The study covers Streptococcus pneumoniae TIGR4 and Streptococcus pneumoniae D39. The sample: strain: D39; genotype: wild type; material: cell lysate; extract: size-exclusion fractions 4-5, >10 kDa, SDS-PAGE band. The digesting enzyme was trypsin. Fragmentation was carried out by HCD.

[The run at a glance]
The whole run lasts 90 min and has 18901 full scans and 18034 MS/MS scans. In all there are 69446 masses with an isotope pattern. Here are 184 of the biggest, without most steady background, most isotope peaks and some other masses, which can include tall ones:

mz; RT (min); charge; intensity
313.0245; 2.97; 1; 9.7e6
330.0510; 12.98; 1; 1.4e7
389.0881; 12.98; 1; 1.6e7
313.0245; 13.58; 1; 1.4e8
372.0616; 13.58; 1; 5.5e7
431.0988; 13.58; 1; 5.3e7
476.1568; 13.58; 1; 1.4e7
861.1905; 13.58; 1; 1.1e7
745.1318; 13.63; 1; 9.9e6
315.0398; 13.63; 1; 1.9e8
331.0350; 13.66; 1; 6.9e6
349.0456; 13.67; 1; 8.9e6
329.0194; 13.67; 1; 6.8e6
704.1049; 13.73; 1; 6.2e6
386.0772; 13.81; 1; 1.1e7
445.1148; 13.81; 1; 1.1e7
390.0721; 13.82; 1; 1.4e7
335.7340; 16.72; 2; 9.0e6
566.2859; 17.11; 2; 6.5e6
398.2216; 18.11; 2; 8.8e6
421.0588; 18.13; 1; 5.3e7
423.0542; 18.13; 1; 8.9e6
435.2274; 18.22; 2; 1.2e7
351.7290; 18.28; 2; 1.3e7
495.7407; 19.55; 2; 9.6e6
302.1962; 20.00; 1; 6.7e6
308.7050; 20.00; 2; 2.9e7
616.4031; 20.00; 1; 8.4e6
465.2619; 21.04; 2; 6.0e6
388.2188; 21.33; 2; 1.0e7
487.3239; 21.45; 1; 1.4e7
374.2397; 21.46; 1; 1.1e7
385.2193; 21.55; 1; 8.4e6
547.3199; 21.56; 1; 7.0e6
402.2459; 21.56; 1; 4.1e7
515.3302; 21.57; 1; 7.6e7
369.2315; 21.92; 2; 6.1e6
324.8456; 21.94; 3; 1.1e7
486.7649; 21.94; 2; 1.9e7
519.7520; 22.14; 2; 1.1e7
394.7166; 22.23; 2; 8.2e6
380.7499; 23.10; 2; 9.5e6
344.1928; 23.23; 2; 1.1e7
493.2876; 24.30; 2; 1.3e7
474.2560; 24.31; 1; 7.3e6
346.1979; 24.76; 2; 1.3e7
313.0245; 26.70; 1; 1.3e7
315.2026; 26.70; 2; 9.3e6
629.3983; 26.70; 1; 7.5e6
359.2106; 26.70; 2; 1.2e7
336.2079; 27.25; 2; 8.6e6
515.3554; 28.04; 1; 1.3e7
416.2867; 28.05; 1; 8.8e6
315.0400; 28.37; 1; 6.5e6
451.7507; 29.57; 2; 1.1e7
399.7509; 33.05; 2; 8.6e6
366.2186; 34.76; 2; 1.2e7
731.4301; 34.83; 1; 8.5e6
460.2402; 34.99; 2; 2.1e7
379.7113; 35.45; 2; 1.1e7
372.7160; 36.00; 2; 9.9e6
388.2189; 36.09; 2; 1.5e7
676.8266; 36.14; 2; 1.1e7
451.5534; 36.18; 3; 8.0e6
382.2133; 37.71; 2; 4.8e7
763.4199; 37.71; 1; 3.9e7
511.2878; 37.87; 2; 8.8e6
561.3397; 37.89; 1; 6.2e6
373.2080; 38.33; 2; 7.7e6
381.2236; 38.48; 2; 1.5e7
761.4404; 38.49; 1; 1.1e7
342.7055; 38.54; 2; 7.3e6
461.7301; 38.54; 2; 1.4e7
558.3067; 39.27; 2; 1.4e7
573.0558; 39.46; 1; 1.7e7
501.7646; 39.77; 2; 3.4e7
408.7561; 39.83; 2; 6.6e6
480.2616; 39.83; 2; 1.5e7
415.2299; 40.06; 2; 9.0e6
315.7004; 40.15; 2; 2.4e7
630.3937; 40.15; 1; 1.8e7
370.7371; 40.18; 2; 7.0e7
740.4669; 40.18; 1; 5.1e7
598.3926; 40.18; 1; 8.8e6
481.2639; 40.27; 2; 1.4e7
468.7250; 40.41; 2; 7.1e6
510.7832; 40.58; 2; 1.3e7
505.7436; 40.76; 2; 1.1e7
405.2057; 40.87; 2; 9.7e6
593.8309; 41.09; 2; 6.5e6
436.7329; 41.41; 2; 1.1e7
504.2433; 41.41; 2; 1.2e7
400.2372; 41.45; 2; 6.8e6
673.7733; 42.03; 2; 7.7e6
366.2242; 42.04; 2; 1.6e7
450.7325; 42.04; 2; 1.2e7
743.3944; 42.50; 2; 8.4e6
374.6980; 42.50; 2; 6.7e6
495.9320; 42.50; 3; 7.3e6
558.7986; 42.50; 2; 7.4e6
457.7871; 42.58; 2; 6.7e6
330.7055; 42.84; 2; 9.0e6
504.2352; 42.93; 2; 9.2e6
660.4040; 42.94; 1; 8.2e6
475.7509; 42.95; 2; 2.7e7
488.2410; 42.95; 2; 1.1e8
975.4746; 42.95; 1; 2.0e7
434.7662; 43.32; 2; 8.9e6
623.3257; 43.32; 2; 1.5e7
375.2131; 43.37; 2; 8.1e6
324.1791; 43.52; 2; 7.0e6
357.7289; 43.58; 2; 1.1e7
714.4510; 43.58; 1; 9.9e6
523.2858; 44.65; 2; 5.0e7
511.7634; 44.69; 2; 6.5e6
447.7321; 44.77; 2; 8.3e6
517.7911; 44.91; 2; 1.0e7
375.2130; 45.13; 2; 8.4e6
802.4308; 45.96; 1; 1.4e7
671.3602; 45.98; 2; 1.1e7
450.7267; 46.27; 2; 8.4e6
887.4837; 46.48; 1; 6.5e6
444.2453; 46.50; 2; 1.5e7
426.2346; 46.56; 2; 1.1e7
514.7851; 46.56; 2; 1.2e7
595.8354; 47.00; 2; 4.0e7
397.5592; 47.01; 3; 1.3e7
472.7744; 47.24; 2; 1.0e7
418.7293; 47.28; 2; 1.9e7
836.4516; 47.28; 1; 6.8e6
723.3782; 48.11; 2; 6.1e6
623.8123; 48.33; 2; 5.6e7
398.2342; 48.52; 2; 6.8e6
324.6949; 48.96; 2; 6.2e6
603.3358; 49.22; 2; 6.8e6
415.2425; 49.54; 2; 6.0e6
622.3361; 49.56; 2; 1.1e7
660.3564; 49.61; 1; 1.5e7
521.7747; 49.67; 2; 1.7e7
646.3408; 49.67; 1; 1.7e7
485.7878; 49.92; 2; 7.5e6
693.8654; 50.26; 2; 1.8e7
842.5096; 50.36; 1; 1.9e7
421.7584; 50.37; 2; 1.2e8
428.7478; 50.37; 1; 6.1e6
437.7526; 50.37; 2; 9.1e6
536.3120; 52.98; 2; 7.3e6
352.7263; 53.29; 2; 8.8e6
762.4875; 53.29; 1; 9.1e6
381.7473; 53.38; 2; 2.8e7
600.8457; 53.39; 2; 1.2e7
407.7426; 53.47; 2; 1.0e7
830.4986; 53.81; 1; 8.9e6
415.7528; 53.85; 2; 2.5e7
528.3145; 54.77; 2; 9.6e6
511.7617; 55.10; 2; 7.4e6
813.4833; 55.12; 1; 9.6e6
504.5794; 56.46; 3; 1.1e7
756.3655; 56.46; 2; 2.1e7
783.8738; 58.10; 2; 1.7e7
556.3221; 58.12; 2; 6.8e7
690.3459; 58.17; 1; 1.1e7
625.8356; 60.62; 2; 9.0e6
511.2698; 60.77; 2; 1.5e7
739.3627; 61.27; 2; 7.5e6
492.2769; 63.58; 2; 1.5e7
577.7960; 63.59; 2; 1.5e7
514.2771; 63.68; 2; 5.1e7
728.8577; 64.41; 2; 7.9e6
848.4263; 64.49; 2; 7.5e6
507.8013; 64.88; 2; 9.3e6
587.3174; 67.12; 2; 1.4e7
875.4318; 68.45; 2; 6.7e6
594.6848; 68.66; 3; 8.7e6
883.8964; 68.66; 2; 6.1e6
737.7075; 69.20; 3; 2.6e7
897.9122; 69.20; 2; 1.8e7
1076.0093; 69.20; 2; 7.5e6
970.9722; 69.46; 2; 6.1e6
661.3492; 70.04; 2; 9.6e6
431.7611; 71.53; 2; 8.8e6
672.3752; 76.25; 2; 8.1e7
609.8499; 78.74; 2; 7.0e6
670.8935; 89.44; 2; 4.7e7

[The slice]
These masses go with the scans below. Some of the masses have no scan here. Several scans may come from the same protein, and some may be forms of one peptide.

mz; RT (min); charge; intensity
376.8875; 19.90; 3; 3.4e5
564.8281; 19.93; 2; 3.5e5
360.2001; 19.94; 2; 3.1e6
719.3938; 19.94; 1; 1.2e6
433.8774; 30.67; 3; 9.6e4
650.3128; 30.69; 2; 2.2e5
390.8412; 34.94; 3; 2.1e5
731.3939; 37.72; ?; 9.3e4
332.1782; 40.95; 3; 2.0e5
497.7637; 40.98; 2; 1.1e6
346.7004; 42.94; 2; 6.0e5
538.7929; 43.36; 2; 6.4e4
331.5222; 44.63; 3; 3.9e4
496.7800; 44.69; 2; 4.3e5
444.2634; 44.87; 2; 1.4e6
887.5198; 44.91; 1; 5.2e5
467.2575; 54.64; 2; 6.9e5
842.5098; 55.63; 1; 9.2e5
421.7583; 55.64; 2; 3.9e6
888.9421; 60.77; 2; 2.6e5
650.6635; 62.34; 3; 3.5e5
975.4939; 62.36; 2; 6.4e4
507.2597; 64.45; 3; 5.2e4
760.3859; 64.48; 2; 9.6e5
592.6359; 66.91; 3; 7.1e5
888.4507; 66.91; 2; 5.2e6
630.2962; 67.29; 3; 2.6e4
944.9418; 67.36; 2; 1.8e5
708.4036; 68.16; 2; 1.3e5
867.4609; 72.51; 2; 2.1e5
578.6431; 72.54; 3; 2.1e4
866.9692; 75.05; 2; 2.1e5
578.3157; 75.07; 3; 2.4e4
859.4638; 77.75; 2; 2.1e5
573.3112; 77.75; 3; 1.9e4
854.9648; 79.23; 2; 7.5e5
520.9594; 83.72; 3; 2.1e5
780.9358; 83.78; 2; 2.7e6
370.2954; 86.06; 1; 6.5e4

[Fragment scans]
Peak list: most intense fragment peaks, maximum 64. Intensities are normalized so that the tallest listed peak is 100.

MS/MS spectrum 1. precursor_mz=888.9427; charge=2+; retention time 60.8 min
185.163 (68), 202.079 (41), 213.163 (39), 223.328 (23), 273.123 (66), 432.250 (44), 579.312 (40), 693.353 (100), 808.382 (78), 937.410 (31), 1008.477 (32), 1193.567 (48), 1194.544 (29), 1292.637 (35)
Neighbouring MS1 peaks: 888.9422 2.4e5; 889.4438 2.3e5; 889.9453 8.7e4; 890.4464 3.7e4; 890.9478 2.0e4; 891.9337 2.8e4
Candidate: VLNSAVANAEN(deam)NFGLDK
ID confidence: 0.55
Alternatives: VLNSAVANAENN(deam)FGLDK, probability 0.40
The site of the modification is ambiguous.
Protein: Large ribosomal subunit protein uL22 (rplV, Q04MN1)
Explained peaks for the leading candidate:
ion	m/z
y4	432.250
y5	579.312
y6	693.353
y7	808.382
y8	937.410
y9	1008.477
y12	1292.637
b2	213.163
a2	185.163
int NSA	273.123

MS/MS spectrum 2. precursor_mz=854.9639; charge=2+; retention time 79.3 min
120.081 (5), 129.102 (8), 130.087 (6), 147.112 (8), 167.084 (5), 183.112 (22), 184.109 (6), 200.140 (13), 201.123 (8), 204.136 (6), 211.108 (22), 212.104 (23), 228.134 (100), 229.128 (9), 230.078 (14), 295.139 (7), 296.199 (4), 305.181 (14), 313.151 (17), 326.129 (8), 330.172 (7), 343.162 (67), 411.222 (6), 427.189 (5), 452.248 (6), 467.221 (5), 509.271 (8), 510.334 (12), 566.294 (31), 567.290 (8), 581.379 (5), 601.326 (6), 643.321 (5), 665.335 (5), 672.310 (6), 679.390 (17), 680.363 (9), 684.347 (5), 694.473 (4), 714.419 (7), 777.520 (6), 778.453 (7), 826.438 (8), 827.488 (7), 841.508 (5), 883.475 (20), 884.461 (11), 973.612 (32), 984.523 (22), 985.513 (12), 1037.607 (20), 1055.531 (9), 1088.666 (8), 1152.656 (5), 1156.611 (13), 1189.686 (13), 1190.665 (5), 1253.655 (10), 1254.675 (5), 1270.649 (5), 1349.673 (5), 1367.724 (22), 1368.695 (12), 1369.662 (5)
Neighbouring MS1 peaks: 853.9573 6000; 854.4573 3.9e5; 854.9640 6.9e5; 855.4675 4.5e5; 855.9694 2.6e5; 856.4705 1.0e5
Candidate: LNIPNTATGFIGGFTGK selected as M+1
ID confidence: 0.90
Protein: Tagatose-6-phosphate kinase (SPD_0772, A0A0H2ZPQ7)
Explained peaks:
ion	m/z
y1	147.112
y2	204.136
y3	305.181
y4	452.248
y5	509.271
y6	566.294
y7	679.390
y8	826.438
y9	883.475
y10	984.523
y11	1055.531
y12	1156.611
y13	1270.649
y14 2+	684.347
b2	228.134
y1-H2O	129.102
y1-NH3	130.087
y14-H2O	1349.673
b2-NH3	211.108
a2	200.140
int PN-CO	184.109
int PN	212.104
int PNT-H2O	295.139
int PNT	313.151
immonium F	120.081

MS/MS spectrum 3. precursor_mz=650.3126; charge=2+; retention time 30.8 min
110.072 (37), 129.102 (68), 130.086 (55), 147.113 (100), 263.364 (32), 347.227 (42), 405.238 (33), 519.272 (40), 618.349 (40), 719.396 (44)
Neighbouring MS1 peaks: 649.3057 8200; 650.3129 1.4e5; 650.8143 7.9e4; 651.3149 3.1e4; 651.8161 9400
Candidate: EEGQHTVGDTVK
ID confidence: 0.90
Protein: S1 motif domain-containing protein (SPD_0836, A0A0H2ZLJ5)
Explained peaks:
ion	m/z
y1	147.113
y3	347.227
y6	618.349
y7	719.396
y1-H2O	129.102
y1-NH3	130.086
immonium H	110.072

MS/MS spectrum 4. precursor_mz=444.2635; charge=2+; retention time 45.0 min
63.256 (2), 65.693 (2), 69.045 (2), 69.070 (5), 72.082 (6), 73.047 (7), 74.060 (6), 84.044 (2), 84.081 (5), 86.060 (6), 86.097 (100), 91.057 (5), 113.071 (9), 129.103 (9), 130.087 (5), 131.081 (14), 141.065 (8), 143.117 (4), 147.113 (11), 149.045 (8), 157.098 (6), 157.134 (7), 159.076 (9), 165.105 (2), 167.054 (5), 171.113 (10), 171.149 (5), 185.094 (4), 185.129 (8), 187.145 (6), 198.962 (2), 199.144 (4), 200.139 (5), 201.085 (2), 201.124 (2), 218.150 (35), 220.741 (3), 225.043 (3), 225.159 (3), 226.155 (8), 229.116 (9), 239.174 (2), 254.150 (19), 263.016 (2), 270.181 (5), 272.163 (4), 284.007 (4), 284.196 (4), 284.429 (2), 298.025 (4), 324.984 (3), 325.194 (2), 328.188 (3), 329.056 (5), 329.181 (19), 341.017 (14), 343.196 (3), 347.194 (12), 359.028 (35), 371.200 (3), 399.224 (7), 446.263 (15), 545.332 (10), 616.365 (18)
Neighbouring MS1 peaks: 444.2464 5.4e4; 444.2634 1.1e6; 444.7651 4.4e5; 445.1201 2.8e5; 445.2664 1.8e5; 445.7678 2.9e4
Candidate: GTIAVVEAK
ID confidence: 0.99
Protein: 3-hydroxyacyl-[acyl-carrier-protein] dehydratase FabZ (fabZ, Q04M51)
Explained peaks:
ion	m/z
y1	147.113
y2	218.150
y3	347.194
y4	446.263
y5	545.332
y6	616.365
b2	159.076
b3	272.163
b4	343.196
y1-H2O	129.103
y1-NH3	130.087
y2-H2O	200.139
y2-NH3	201.124
y3-H2O	329.181
b2-H2O	141.065
b3-H2O	254.150
a2	131.081
int AV-CO	143.117
int IA-CO	157.134
int AV	171.113
int VV-CO	171.149
int IA	185.129
int VV	199.144
int EA	201.085
int VE	229.116
int AVV	270.181
int IAV	284.196
int VVE	328.188
int AVVE	399.224
immonium V	72.082
immonium T	74.060
immonium E-H2O	84.044
immonium K-NH3	84.081
immonium L/I	86.097

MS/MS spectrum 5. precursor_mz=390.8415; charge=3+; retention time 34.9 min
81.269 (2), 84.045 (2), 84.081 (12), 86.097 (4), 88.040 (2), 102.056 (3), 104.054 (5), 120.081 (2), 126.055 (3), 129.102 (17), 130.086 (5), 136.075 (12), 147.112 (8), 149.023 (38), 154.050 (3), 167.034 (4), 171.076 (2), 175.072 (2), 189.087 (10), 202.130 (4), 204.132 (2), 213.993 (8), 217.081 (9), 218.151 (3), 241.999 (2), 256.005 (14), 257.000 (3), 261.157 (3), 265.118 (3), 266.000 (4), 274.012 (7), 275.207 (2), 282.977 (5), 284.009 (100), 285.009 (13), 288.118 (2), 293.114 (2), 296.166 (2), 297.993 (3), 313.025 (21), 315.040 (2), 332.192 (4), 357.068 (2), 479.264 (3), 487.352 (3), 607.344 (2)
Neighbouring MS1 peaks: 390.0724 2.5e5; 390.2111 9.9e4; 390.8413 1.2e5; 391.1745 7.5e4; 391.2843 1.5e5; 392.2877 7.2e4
Candidate: MDSDDKFAGGK
ID confidence: 0.90
Protein: Tagatose-6-phosphate kinase (SPD_0772, A0A0H2ZPQ7)
Explained peaks:
ion	m/z
y1	147.112
y2	204.132
y3	261.157
y4	332.192
y5	479.264
y6	607.344
y1-H2O	129.102
y1-NH3	130.086
immonium K-NH3	84.081
immonium D	88.040
immonium M	104.054
immonium F	120.081

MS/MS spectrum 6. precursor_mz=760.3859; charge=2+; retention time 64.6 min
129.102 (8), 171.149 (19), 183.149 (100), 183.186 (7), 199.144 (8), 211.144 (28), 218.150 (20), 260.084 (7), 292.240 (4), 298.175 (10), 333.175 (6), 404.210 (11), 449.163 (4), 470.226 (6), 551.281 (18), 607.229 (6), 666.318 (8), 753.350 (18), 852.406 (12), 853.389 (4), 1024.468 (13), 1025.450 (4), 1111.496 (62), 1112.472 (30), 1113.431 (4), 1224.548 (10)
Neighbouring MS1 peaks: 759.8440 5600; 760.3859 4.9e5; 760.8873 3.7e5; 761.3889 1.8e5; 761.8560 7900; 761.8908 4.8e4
Candidate: VVPISGDVSDFADAK
ID confidence: 0.99
Protein: 3-oxoacyl-[acyl-carrier-protein] reductase (fabG, A0A0H2ZMC0)
Explained peaks:
ion	m/z
y2	218.150
y3	333.175
y4	404.210
y5	551.281
y6	666.318
y7	753.350
y8	852.406
y10	1024.468
y11	1111.496
b2	199.144
y1-H2O	129.102
a2	171.149
int PI-CO	183.149
int PI	211.144
int PIS	298.175
int PISGD	470.226

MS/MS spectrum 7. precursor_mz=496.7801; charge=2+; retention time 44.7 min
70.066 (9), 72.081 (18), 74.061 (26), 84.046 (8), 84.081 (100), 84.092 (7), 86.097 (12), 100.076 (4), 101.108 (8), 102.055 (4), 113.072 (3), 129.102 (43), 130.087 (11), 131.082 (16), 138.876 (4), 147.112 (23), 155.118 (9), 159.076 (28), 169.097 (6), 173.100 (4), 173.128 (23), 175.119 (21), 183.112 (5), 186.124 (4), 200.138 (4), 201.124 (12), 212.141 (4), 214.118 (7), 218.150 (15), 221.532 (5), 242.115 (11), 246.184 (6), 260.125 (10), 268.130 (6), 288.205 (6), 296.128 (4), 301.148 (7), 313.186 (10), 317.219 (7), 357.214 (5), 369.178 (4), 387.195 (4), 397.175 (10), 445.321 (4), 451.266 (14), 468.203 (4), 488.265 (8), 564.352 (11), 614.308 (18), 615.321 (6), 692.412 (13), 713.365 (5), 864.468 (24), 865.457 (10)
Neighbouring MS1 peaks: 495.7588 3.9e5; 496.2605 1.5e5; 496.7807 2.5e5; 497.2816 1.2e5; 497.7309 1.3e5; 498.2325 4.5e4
Candidate: KGDQLYIR
ID confidence: 0.99
Protein: S1 motif domain-containing protein (SPD_0836, A0A0H2ZLJ5)
Explained peaks:
ion	m/z
y1	175.119
y2	288.205
y3	451.266
y4	564.352
y5	692.412
y7	864.468
b2	186.124
b3	301.148
b2-NH3	169.097
a1	101.108
p-NH3 2+	488.265
immonium Q-NH3	84.046
immonium K-NH3	84.081
immonium L/I	86.097

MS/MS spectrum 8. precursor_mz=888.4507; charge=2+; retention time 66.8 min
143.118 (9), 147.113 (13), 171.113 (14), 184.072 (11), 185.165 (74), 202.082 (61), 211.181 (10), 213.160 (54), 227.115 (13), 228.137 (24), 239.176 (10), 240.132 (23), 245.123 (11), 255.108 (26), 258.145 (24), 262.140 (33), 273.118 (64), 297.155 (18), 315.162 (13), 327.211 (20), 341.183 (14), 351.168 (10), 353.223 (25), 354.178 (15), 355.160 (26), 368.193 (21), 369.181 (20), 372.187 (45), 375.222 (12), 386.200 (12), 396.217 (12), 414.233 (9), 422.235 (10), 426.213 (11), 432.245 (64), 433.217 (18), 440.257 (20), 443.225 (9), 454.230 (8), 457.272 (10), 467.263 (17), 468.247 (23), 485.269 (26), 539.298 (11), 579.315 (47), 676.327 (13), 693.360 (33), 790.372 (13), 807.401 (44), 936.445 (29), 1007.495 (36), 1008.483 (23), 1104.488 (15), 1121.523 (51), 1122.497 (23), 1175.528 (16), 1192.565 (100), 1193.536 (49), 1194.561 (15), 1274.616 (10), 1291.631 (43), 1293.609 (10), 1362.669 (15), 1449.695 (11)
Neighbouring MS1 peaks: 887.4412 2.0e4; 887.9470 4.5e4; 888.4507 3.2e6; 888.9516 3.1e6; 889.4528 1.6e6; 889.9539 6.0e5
Candidate: VLNSAVANAENNFGLDK
ID confidence: 0.99
Protein: Large ribosomal subunit protein uL22 (rplV, Q04MN1)
Explained peaks:
ion	m/z
y1	147.113
y2	262.140
y3	375.222
y4	432.245
y5	579.315
y6	693.360
y7	807.401
y8	936.445
y9	1007.495
y10	1121.523
y11	1192.565
y12	1291.631
y13	1362.669
y14	1449.695
b2	213.160
b4	414.233
b5	485.269
y6-NH3	676.327
y7-NH3	790.372
y10-NH3	1104.488
y11-NH3	1175.528
y12-NH3	1274.616
b5-H2O	467.263
b5-NH3	468.247
a2	185.165
int AV-CO	143.118
int AV	171.113
int NS-H2O	184.072
int NS	202.082
int LN	228.137
int SAV-H2O	240.132
int NSA-H2O	255.108
int SAV	258.145
int NSA	273.118
int NSAV	372.187

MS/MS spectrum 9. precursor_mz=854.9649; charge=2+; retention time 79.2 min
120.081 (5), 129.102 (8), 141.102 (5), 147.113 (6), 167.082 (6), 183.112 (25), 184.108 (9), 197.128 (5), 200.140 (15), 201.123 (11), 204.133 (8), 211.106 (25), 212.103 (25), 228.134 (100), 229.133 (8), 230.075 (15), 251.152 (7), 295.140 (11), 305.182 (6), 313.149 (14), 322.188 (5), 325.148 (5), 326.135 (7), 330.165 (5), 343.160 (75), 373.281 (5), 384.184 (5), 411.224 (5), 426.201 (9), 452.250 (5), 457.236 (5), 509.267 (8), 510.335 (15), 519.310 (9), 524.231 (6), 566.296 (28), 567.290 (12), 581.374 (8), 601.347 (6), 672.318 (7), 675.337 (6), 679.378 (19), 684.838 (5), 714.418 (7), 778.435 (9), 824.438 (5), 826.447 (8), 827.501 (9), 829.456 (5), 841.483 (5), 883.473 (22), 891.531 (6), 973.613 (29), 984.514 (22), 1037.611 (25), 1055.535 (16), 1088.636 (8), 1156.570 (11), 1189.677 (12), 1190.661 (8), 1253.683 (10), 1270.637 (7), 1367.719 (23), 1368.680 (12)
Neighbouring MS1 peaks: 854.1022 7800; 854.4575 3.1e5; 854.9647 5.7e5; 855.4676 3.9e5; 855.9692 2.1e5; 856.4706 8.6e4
Candidate: LNIPNTATGFIGGFTGK selected as M+1
ID confidence: 0.65
Alternatives: LNIPN(deam)TATGFIGGFTGK, probability 0.25
The 1 Da shift has two readings: isotope or deamidation.
Protein: Tagatose-6-phosphate kinase (SPD_0772, A0A0H2ZPQ7)
Explained peaks for the leading candidate:
ion	m/z
y1	147.113
y2	204.133
y3	305.182
y4	452.250
y5	509.267
y6	566.296
y7	679.378
y8	826.447
y9	883.473
y10	984.514
y11	1055.535
y13	1270.637
b2	228.134
y1-H2O	129.102
y14-H2O 2+	675.337
b2-NH3	211.106
a2	200.140
int PNT-H2O	295.140
int PNT	313.149
immonium F	120.081
Another precursor seems to contribute: INDLTDPVM(ox)LAHLLK, charge 2, m/z 854.97; its peaks: b3 343.160, y3 373.281, y5 581.374, b6 672.318, y9 1037.611, y11 1253.683

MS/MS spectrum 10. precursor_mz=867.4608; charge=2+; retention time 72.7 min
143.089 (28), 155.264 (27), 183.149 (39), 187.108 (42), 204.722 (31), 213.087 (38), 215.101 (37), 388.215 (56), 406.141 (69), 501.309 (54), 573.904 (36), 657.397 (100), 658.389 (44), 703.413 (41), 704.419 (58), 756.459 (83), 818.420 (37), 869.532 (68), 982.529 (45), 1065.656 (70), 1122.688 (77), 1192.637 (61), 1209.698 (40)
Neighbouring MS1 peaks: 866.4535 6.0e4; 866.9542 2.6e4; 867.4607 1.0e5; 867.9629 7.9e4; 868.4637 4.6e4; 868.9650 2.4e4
Candidate: EFM(ox)TSGPVLVGVISGPK
ID confidence: 0.99
Protein: Nucleoside diphosphate kinase (ndk, Q04IK8)
Explained peaks:
ion	m/z
y4	388.215
y5	501.309
y7	657.397
y8	756.459
y9	869.532
y11	1065.656
y12	1122.688
y13	1209.698
b3-H2O	406.141

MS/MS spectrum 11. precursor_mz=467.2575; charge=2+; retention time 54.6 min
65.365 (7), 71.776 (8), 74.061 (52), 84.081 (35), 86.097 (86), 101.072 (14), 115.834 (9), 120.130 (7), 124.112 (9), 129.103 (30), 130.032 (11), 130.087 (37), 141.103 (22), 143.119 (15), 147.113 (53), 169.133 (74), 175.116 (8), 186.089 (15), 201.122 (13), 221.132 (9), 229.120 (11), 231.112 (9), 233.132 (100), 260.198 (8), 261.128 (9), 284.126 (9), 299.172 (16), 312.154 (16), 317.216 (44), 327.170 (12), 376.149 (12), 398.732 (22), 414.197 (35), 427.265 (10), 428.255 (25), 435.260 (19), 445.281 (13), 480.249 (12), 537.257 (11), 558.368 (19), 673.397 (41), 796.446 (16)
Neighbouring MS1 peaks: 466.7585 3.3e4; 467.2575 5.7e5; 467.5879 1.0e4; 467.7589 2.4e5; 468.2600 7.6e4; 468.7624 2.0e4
Candidate: M(ox)IDIQGIK
ID confidence: 0.99
Protein: 3-hydroxyacyl-[acyl-carrier-protein] dehydratase FabZ (fabZ, Q04M51)
Explained peaks:
ion	m/z
y1	147.113
y2	260.198
y3	317.216
y4	445.281
y5	558.368
y6	673.397
b2	261.128
b3	376.149
y1-H2O	129.103
y1-NH3	130.087
y4-H2O	427.265
y4-NH3	428.255
a2	233.132
p-CH4SO 2+	435.260
int QG	186.089
int ID	229.120
int IQG	299.172
immonium K-NH3	84.081
immonium L/I	86.097
immonium Q	101.072

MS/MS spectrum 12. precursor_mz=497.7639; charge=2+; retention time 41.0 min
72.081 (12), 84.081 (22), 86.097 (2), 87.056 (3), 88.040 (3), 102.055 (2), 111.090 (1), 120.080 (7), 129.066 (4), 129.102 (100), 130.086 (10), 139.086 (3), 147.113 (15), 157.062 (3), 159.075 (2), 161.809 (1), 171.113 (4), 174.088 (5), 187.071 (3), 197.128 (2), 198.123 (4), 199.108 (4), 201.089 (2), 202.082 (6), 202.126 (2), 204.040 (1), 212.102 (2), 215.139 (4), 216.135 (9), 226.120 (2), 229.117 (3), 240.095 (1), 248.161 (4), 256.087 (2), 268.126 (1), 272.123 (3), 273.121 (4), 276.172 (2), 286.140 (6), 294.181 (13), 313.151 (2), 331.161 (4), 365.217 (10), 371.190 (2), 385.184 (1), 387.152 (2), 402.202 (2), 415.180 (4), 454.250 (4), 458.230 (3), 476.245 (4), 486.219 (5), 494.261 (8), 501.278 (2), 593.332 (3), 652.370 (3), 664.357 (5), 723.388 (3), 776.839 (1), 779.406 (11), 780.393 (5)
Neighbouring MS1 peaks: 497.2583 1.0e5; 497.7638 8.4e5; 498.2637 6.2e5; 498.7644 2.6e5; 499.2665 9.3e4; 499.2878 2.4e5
Candidate: SKDAVEAFK
ID confidence: 0.99
Protein: Tagatose-6-phosphate kinase (SPD_0772, A0A0H2ZPQ7)
Explained peaks:
ion	m/z
y1	147.113
y2	294.181
y3	365.217
y4	494.261
y5	593.332
y6	664.357
y7	779.406
y8 2+	454.250
b2	216.135
b3	331.161
b4	402.202
y1-H2O	129.102
y1-NH3	130.086
y2-H2O	276.172
y4-H2O	476.245
b2-H2O	198.123
b2-NH3	199.108
b3-H2O	313.151
int DAV	286.140
int AVEA	371.190
int DAVE	415.180
immonium V	72.081
immonium K-NH3	84.081
immonium D	88.040
immonium E	102.055
immonium F	120.080

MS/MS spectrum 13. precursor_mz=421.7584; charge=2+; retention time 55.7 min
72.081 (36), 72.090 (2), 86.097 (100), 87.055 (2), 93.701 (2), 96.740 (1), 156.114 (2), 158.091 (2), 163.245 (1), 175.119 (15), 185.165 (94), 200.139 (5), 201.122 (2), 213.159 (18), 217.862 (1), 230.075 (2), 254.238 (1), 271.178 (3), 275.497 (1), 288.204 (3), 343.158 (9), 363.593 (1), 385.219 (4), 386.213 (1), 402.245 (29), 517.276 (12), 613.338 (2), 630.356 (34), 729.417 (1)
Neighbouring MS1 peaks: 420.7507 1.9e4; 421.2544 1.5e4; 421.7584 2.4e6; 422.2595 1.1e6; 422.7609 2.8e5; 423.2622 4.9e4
Candidate: LVLDNIR
ID confidence: 0.99
Protein: Large ribosomal subunit protein uL22 (rplV, Q04MN1)
Explained peaks:
ion	m/z
y1	175.119
y2	288.204
y3	402.245
y4	517.276
y5	630.356
b2	213.159
y1-NH3	158.091
y2-NH3	271.178
y3-NH3	385.219
a2	185.165
int DN	230.075
int LDN	343.158
immonium V	72.081
immonium L/I	86.097
immonium N	87.055

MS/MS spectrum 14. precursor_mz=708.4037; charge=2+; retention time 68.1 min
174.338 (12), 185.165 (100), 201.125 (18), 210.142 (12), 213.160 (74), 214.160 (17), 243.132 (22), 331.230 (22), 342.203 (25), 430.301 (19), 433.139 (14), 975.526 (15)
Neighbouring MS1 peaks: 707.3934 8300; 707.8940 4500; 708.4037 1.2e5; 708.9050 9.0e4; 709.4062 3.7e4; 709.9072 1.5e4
Candidate: VLEVSEDTIVAIK
ID confidence: 0.90
Protein: 3-hydroxyacyl-[acyl-carrier-protein] dehydratase FabZ (fabZ, Q04M51)
Explained peaks:
ion	m/z
y3	331.230
y4	430.301
y9	975.526
b2	213.160
b3	342.203
a2	185.165
int LE	243.132

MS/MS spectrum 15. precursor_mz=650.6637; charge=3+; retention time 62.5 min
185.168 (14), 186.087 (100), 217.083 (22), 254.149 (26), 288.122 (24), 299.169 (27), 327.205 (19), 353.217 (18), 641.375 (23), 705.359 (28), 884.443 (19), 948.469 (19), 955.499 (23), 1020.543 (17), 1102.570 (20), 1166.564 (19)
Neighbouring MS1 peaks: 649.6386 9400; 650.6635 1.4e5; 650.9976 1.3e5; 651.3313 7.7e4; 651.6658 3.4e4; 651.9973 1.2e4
Candidate: ANLVVSEAFANEGPTM(ox)KR
ID confidence: 0.90
Protein: Large ribosomal subunit protein uL22 (rplV, Q04MN1)
Explained peaks:
ion	m/z
y6	705.359
y8	948.469
y10	1166.564
b2	186.087
b3	299.169
y6-CH4SO	641.375
int SE	217.083

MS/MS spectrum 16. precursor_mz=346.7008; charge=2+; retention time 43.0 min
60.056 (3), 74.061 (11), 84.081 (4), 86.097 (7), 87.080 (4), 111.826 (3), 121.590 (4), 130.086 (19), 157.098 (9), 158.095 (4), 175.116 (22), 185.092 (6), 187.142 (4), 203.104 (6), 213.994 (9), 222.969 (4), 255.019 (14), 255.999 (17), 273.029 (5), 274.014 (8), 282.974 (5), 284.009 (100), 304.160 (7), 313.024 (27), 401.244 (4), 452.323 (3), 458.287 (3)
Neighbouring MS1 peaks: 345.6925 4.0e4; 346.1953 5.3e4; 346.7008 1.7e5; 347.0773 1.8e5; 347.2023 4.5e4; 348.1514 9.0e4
Candidate: unidentified

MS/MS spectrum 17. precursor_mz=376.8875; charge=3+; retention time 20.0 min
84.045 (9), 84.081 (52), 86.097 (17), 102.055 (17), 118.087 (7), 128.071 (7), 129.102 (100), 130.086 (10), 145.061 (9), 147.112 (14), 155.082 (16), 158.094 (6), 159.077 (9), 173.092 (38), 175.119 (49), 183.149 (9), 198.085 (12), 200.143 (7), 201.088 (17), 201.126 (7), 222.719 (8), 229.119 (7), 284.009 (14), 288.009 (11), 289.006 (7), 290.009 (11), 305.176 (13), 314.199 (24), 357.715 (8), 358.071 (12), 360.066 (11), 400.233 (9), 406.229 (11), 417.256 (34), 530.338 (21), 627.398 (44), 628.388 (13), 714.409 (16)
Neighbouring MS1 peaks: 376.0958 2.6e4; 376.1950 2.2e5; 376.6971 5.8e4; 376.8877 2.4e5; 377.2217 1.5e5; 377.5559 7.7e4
Candidate: AKGSASPINKR
ID confidence: 0.98
Protein: Large ribosomal subunit protein uL22 (rplV, Q04MN1)
Explained peaks:
ion	m/z
y1	175.119
y3	417.256
y4	530.338
y5	627.398
y5 2+	314.199
y6 2+	357.715
b2	200.143
y1-NH3	158.094
y3-NH3	400.233
immonium K-NH3	84.081
immonium L/I	86.097

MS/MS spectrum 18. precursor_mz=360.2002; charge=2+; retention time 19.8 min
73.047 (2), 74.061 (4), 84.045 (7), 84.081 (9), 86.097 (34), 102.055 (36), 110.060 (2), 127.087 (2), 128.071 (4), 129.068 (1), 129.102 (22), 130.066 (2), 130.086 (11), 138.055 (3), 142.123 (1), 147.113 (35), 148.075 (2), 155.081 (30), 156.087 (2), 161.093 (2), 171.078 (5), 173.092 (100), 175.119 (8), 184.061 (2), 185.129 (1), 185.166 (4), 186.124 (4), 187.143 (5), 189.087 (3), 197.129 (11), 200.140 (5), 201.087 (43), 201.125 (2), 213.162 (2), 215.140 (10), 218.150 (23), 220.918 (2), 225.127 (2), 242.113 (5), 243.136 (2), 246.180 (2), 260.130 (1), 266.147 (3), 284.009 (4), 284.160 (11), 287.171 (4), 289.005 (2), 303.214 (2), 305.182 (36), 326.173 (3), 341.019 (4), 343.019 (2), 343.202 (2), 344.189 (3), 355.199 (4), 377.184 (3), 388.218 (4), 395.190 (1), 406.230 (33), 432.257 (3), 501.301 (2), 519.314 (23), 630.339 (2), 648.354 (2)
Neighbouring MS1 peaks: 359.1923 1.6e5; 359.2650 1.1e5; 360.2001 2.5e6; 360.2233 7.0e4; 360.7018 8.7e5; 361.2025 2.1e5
Candidate: AEITSAK
ID confidence: 0.99
Protein: Large ribosomal subunit protein uL22 (rplV, Q04MN1)
Explained peaks:
ion	m/z
y1	147.113
y2	218.150
y3	305.182
y4	406.230
y5	519.314
y6	648.354
b2	201.087
y1-H2O	129.102
y1-NH3	130.086
y2-H2O	200.140
y2-NH3	201.125
y3-H2O	287.171
y4-H2O	388.218
y5-H2O	501.301
a2	173.092
int TS-CO	161.093
int TS-H2O	171.078
int IT-CO	187.143
int TS	189.087
int IT-H2O	197.129
int IT	215.140
int EI	243.136
immonium T	74.061
immonium E-H2O	84.045
immonium K-NH3	84.081
immonium L/I	86.097
immonium E	102.055

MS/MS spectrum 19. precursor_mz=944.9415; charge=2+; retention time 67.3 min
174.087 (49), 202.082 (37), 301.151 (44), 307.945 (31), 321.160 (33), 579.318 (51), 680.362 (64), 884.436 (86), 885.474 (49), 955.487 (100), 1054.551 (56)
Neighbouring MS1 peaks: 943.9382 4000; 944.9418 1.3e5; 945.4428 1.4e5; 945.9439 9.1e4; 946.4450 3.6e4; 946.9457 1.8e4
Candidate: NSVGAGDSM(ox)VAGFTGEFVK
ID confidence: 0.90
Protein: Tagatose-6-phosphate kinase (SPD_0772, A0A0H2ZPQ7)
Explained peaks:
ion	m/z
y5	579.318
y6	680.362
y9	955.487
y10	1054.551
b2	202.082
b3	301.151
a2	174.087

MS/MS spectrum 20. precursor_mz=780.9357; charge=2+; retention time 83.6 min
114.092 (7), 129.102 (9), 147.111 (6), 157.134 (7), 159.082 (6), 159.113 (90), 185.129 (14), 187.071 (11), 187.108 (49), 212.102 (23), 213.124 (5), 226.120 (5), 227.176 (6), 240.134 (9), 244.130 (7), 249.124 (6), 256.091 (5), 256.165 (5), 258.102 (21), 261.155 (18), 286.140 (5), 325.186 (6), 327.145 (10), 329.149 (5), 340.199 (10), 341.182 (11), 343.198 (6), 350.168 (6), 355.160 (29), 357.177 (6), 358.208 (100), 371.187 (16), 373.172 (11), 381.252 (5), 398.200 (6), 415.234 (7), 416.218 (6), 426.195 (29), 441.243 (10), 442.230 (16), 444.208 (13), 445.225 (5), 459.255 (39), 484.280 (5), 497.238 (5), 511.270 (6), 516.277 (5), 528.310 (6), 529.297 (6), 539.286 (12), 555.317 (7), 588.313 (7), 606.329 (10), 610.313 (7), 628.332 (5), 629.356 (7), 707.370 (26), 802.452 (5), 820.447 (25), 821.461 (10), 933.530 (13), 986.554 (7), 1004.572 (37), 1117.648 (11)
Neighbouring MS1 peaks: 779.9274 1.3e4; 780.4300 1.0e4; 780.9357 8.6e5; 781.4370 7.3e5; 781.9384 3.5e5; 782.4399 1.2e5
Candidate: SVADAIAILTFTPNK
ID confidence: 0.99
Protein: Large ribosomal subunit protein uL22 (rplV, Q04MN1)
Explained peaks:
ion	m/z
y1	147.111
y2	261.155
y3	358.208
y4	459.255
y5	606.329
y6	707.370
y7	820.447
y8	933.530
y9	1004.572
y10	1117.648
b2	187.108
b4	373.172
b5	444.208
b7	628.332
y1-H2O	129.102
y2-NH3	244.130
y3-H2O	340.199
y3-NH3	341.182
y4-H2O	441.243
y4-NH3	442.230
y5-H2O	588.313
y7-H2O	802.452
y9-H2O	986.554
b3-H2O	240.134
b4-H2O	355.160
b5-H2O	426.195
b6-H2O	539.286
b7-H2O	610.313
a2	159.113
int AI-CO	157.134
int AI	185.129
int AD	187.071
int PN	212.102
int IL	227.176
int TF	249.124
int AIA	256.165
int VAD	286.140
int TFT	350.168
int VADA	357.177

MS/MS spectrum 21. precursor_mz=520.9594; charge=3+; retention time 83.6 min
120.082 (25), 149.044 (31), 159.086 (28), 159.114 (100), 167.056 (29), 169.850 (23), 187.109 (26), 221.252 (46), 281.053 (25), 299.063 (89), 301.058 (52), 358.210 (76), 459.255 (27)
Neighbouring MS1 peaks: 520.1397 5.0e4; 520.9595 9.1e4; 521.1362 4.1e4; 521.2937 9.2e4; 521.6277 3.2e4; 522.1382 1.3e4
The same neutral mass as scan 20, in a different charge state and at about the same time. Shared peaks include scan 20's b2, y3 and y4.
Candidate: SVADAIAILTFTPNK
ID confidence: 0.60
Alternatives: something else, probability 0.40
Protein: Large ribosomal subunit protein uL22 (rplV, Q04MN1), if the peptide is right
Explained peaks:
ion	m/z
y3	358.210
y4	459.255
b2	187.109
a2	159.114
immonium F	120.082

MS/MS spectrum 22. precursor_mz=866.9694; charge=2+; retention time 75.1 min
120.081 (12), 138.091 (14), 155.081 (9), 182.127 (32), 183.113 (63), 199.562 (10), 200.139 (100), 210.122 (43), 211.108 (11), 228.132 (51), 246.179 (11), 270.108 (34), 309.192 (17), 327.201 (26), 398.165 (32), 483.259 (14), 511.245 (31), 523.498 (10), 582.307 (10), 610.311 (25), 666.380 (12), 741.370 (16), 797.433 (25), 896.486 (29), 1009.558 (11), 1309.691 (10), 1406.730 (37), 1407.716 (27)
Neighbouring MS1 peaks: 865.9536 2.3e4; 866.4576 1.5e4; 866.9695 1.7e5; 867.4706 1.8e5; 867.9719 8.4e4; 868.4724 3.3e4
Candidate: QVVPGDQLVMTATFVK
ID confidence: 0.99
Protein: 3-hydroxyacyl-[acyl-carrier-protein] dehydratase FabZ (fabZ, Q04M51)
Explained peaks:
ion	m/z
y2	246.179
y6	666.380
y8	896.486
y9	1009.558
y12	1309.691
y13	1406.730
b2	228.132
b3	327.201
b2-H2O	210.122
b2-NH3	211.108
b3-H2O	309.192
a2	200.139
int PG	155.081
int PGD	270.108
int PGDQ	398.165
int PGDQL	511.245
immonium F	120.081

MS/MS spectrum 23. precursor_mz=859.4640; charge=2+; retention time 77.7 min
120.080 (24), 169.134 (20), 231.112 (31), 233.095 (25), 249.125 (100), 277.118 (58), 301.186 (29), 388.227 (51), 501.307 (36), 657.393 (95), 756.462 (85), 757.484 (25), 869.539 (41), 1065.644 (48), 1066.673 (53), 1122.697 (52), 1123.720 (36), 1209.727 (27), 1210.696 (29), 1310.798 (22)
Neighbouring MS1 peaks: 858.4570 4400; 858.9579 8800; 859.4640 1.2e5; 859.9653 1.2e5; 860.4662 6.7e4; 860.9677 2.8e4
Relative to scan 10, this peptide measures about 15.99 Da lighter. Shared peaks include scan 10's y5, y7, y8, y9 and y12.
Candidate: EFMTSGPVLVGVISGPK
ID confidence: 0.99
Protein: Nucleoside diphosphate kinase (ndk, Q04IK8)
Explained peaks:
ion	m/z
y3	301.186
y5	501.307
y7	657.393
y8	756.462
y9	869.539
y12	1122.697
y13	1209.727
b2	277.118
a2	249.125
int MT	233.095
immonium F	120.080

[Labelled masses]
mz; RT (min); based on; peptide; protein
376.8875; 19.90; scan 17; AKGSASPINKR; rplV
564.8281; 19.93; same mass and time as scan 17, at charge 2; AKGSASPINKR; rplV
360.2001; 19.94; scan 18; AEITSAK; rplV
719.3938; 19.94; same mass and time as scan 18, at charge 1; AEITSAK; rplV
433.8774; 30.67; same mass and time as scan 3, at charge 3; EEGQHTVGDTVK; S1 motif domain-containing protein (A0A0H2ZLJ5)
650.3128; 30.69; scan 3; EEGQHTVGDTVK; S1 motif domain-containing protein (A0A0H2ZLJ5)
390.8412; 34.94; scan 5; MDSDDKFAGGK; Tagatose-6-phosphate kinase (A0A0H2ZPQ7)
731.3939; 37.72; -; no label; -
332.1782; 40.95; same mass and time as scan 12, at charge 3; SKDAVEAFK; Tagatose-6-phosphate kinase (A0A0H2ZPQ7)
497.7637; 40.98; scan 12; SKDAVEAFK; Tagatose-6-phosphate kinase (A0A0H2ZPQ7)
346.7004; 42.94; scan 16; no label; -
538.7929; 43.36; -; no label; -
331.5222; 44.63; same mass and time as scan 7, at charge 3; KGDQLYIR; S1 motif domain-containing protein (A0A0H2ZLJ5)
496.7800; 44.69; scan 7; KGDQLYIR; S1 motif domain-containing protein (A0A0H2ZLJ5)
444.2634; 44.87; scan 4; GTIAVVEAK; fabZ
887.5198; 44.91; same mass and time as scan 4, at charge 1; GTIAVVEAK; fabZ
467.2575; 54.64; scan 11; M(ox)IDIQGIK; fabZ
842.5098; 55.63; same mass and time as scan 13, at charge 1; LVLDNIR; rplV
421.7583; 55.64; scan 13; LVLDNIR; rplV
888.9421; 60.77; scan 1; VLNSAVANAEN(deam)NFGLDK (site uncertain); rplV
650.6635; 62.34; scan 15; ANLVVSEAFANEGPTM(ox)KR; rplV
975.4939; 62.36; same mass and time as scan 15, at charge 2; ANLVVSEAFANEGPTM(ox)KR; rplV
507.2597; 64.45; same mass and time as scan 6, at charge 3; VVPISGDVSDFADAK; fabG
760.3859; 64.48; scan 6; VVPISGDVSDFADAK; fabG
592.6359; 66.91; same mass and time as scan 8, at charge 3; VLNSAVANAENNFGLDK; rplV
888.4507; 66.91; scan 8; VLNSAVANAENNFGLDK; rplV
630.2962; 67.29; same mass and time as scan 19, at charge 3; NSVGAGDSM(ox)VAGFTGEFVK; Tagatose-6-phosphate kinase (A0A0H2ZPQ7)
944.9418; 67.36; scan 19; NSVGAGDSM(ox)VAGFTGEFVK; Tagatose-6-phosphate kinase (A0A0H2ZPQ7)
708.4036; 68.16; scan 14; VLEVSEDTIVAIK; fabZ
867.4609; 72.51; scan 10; EFM(ox)TSGPVLVGVISGPK; ndk
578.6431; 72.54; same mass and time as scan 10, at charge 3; EFM(ox)TSGPVLVGVISGPK; ndk
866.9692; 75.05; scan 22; QVVPGDQLVMTATFVK; fabZ
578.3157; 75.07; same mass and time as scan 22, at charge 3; QVVPGDQLVMTATFVK; fabZ
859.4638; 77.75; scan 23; EFMTSGPVLVGVISGPK; ndk
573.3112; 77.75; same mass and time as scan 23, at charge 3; EFMTSGPVLVGVISGPK; ndk
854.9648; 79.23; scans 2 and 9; LNIPNTATGFIGGFTGK selected as M+1; Tagatose-6-phosphate kinase (A0A0H2ZPQ7)
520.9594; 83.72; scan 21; SVADAIAILTFTPNK (uncertain); rplV, if the peptide is right
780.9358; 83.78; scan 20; SVADAIAILTFTPNK; rplV
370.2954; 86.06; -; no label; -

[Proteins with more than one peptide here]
- Scans 1, 8, 13, 15, 17, 18 and 20: 6 peptides of Large ribosomal subunit protein uL22 (rplV, Q04MN1). These scans cover residues 2-8, 23-29, 32-46, 54-88 and 93-103 of its 114 residues. Scan 21 may belong here too.
- Scans 2, 5, 9, 12 and 19: 4 peptides of Tagatose-6-phosphate kinase (SPD_0772, A0A0H2ZPQ7). These scans cover residues 28-38, 49-65 and 243-270 of its 303 residues.
- Scans 3 and 7: 2 peptides of S1 motif domain-containing protein (SPD_0836, A0A0H2ZLJ5). These scans cover residues 48-59 and 126-133 of its 297 residues.
- Scans 4, 11, 14 and 22: 4 peptides of 3-hydroxyacyl-[acyl-carrier-protein] dehydratase FabZ (fabZ, Q04M51). These scans cover residues 1-8, 23-35, 95-110 and 113-121 of its 140 residues.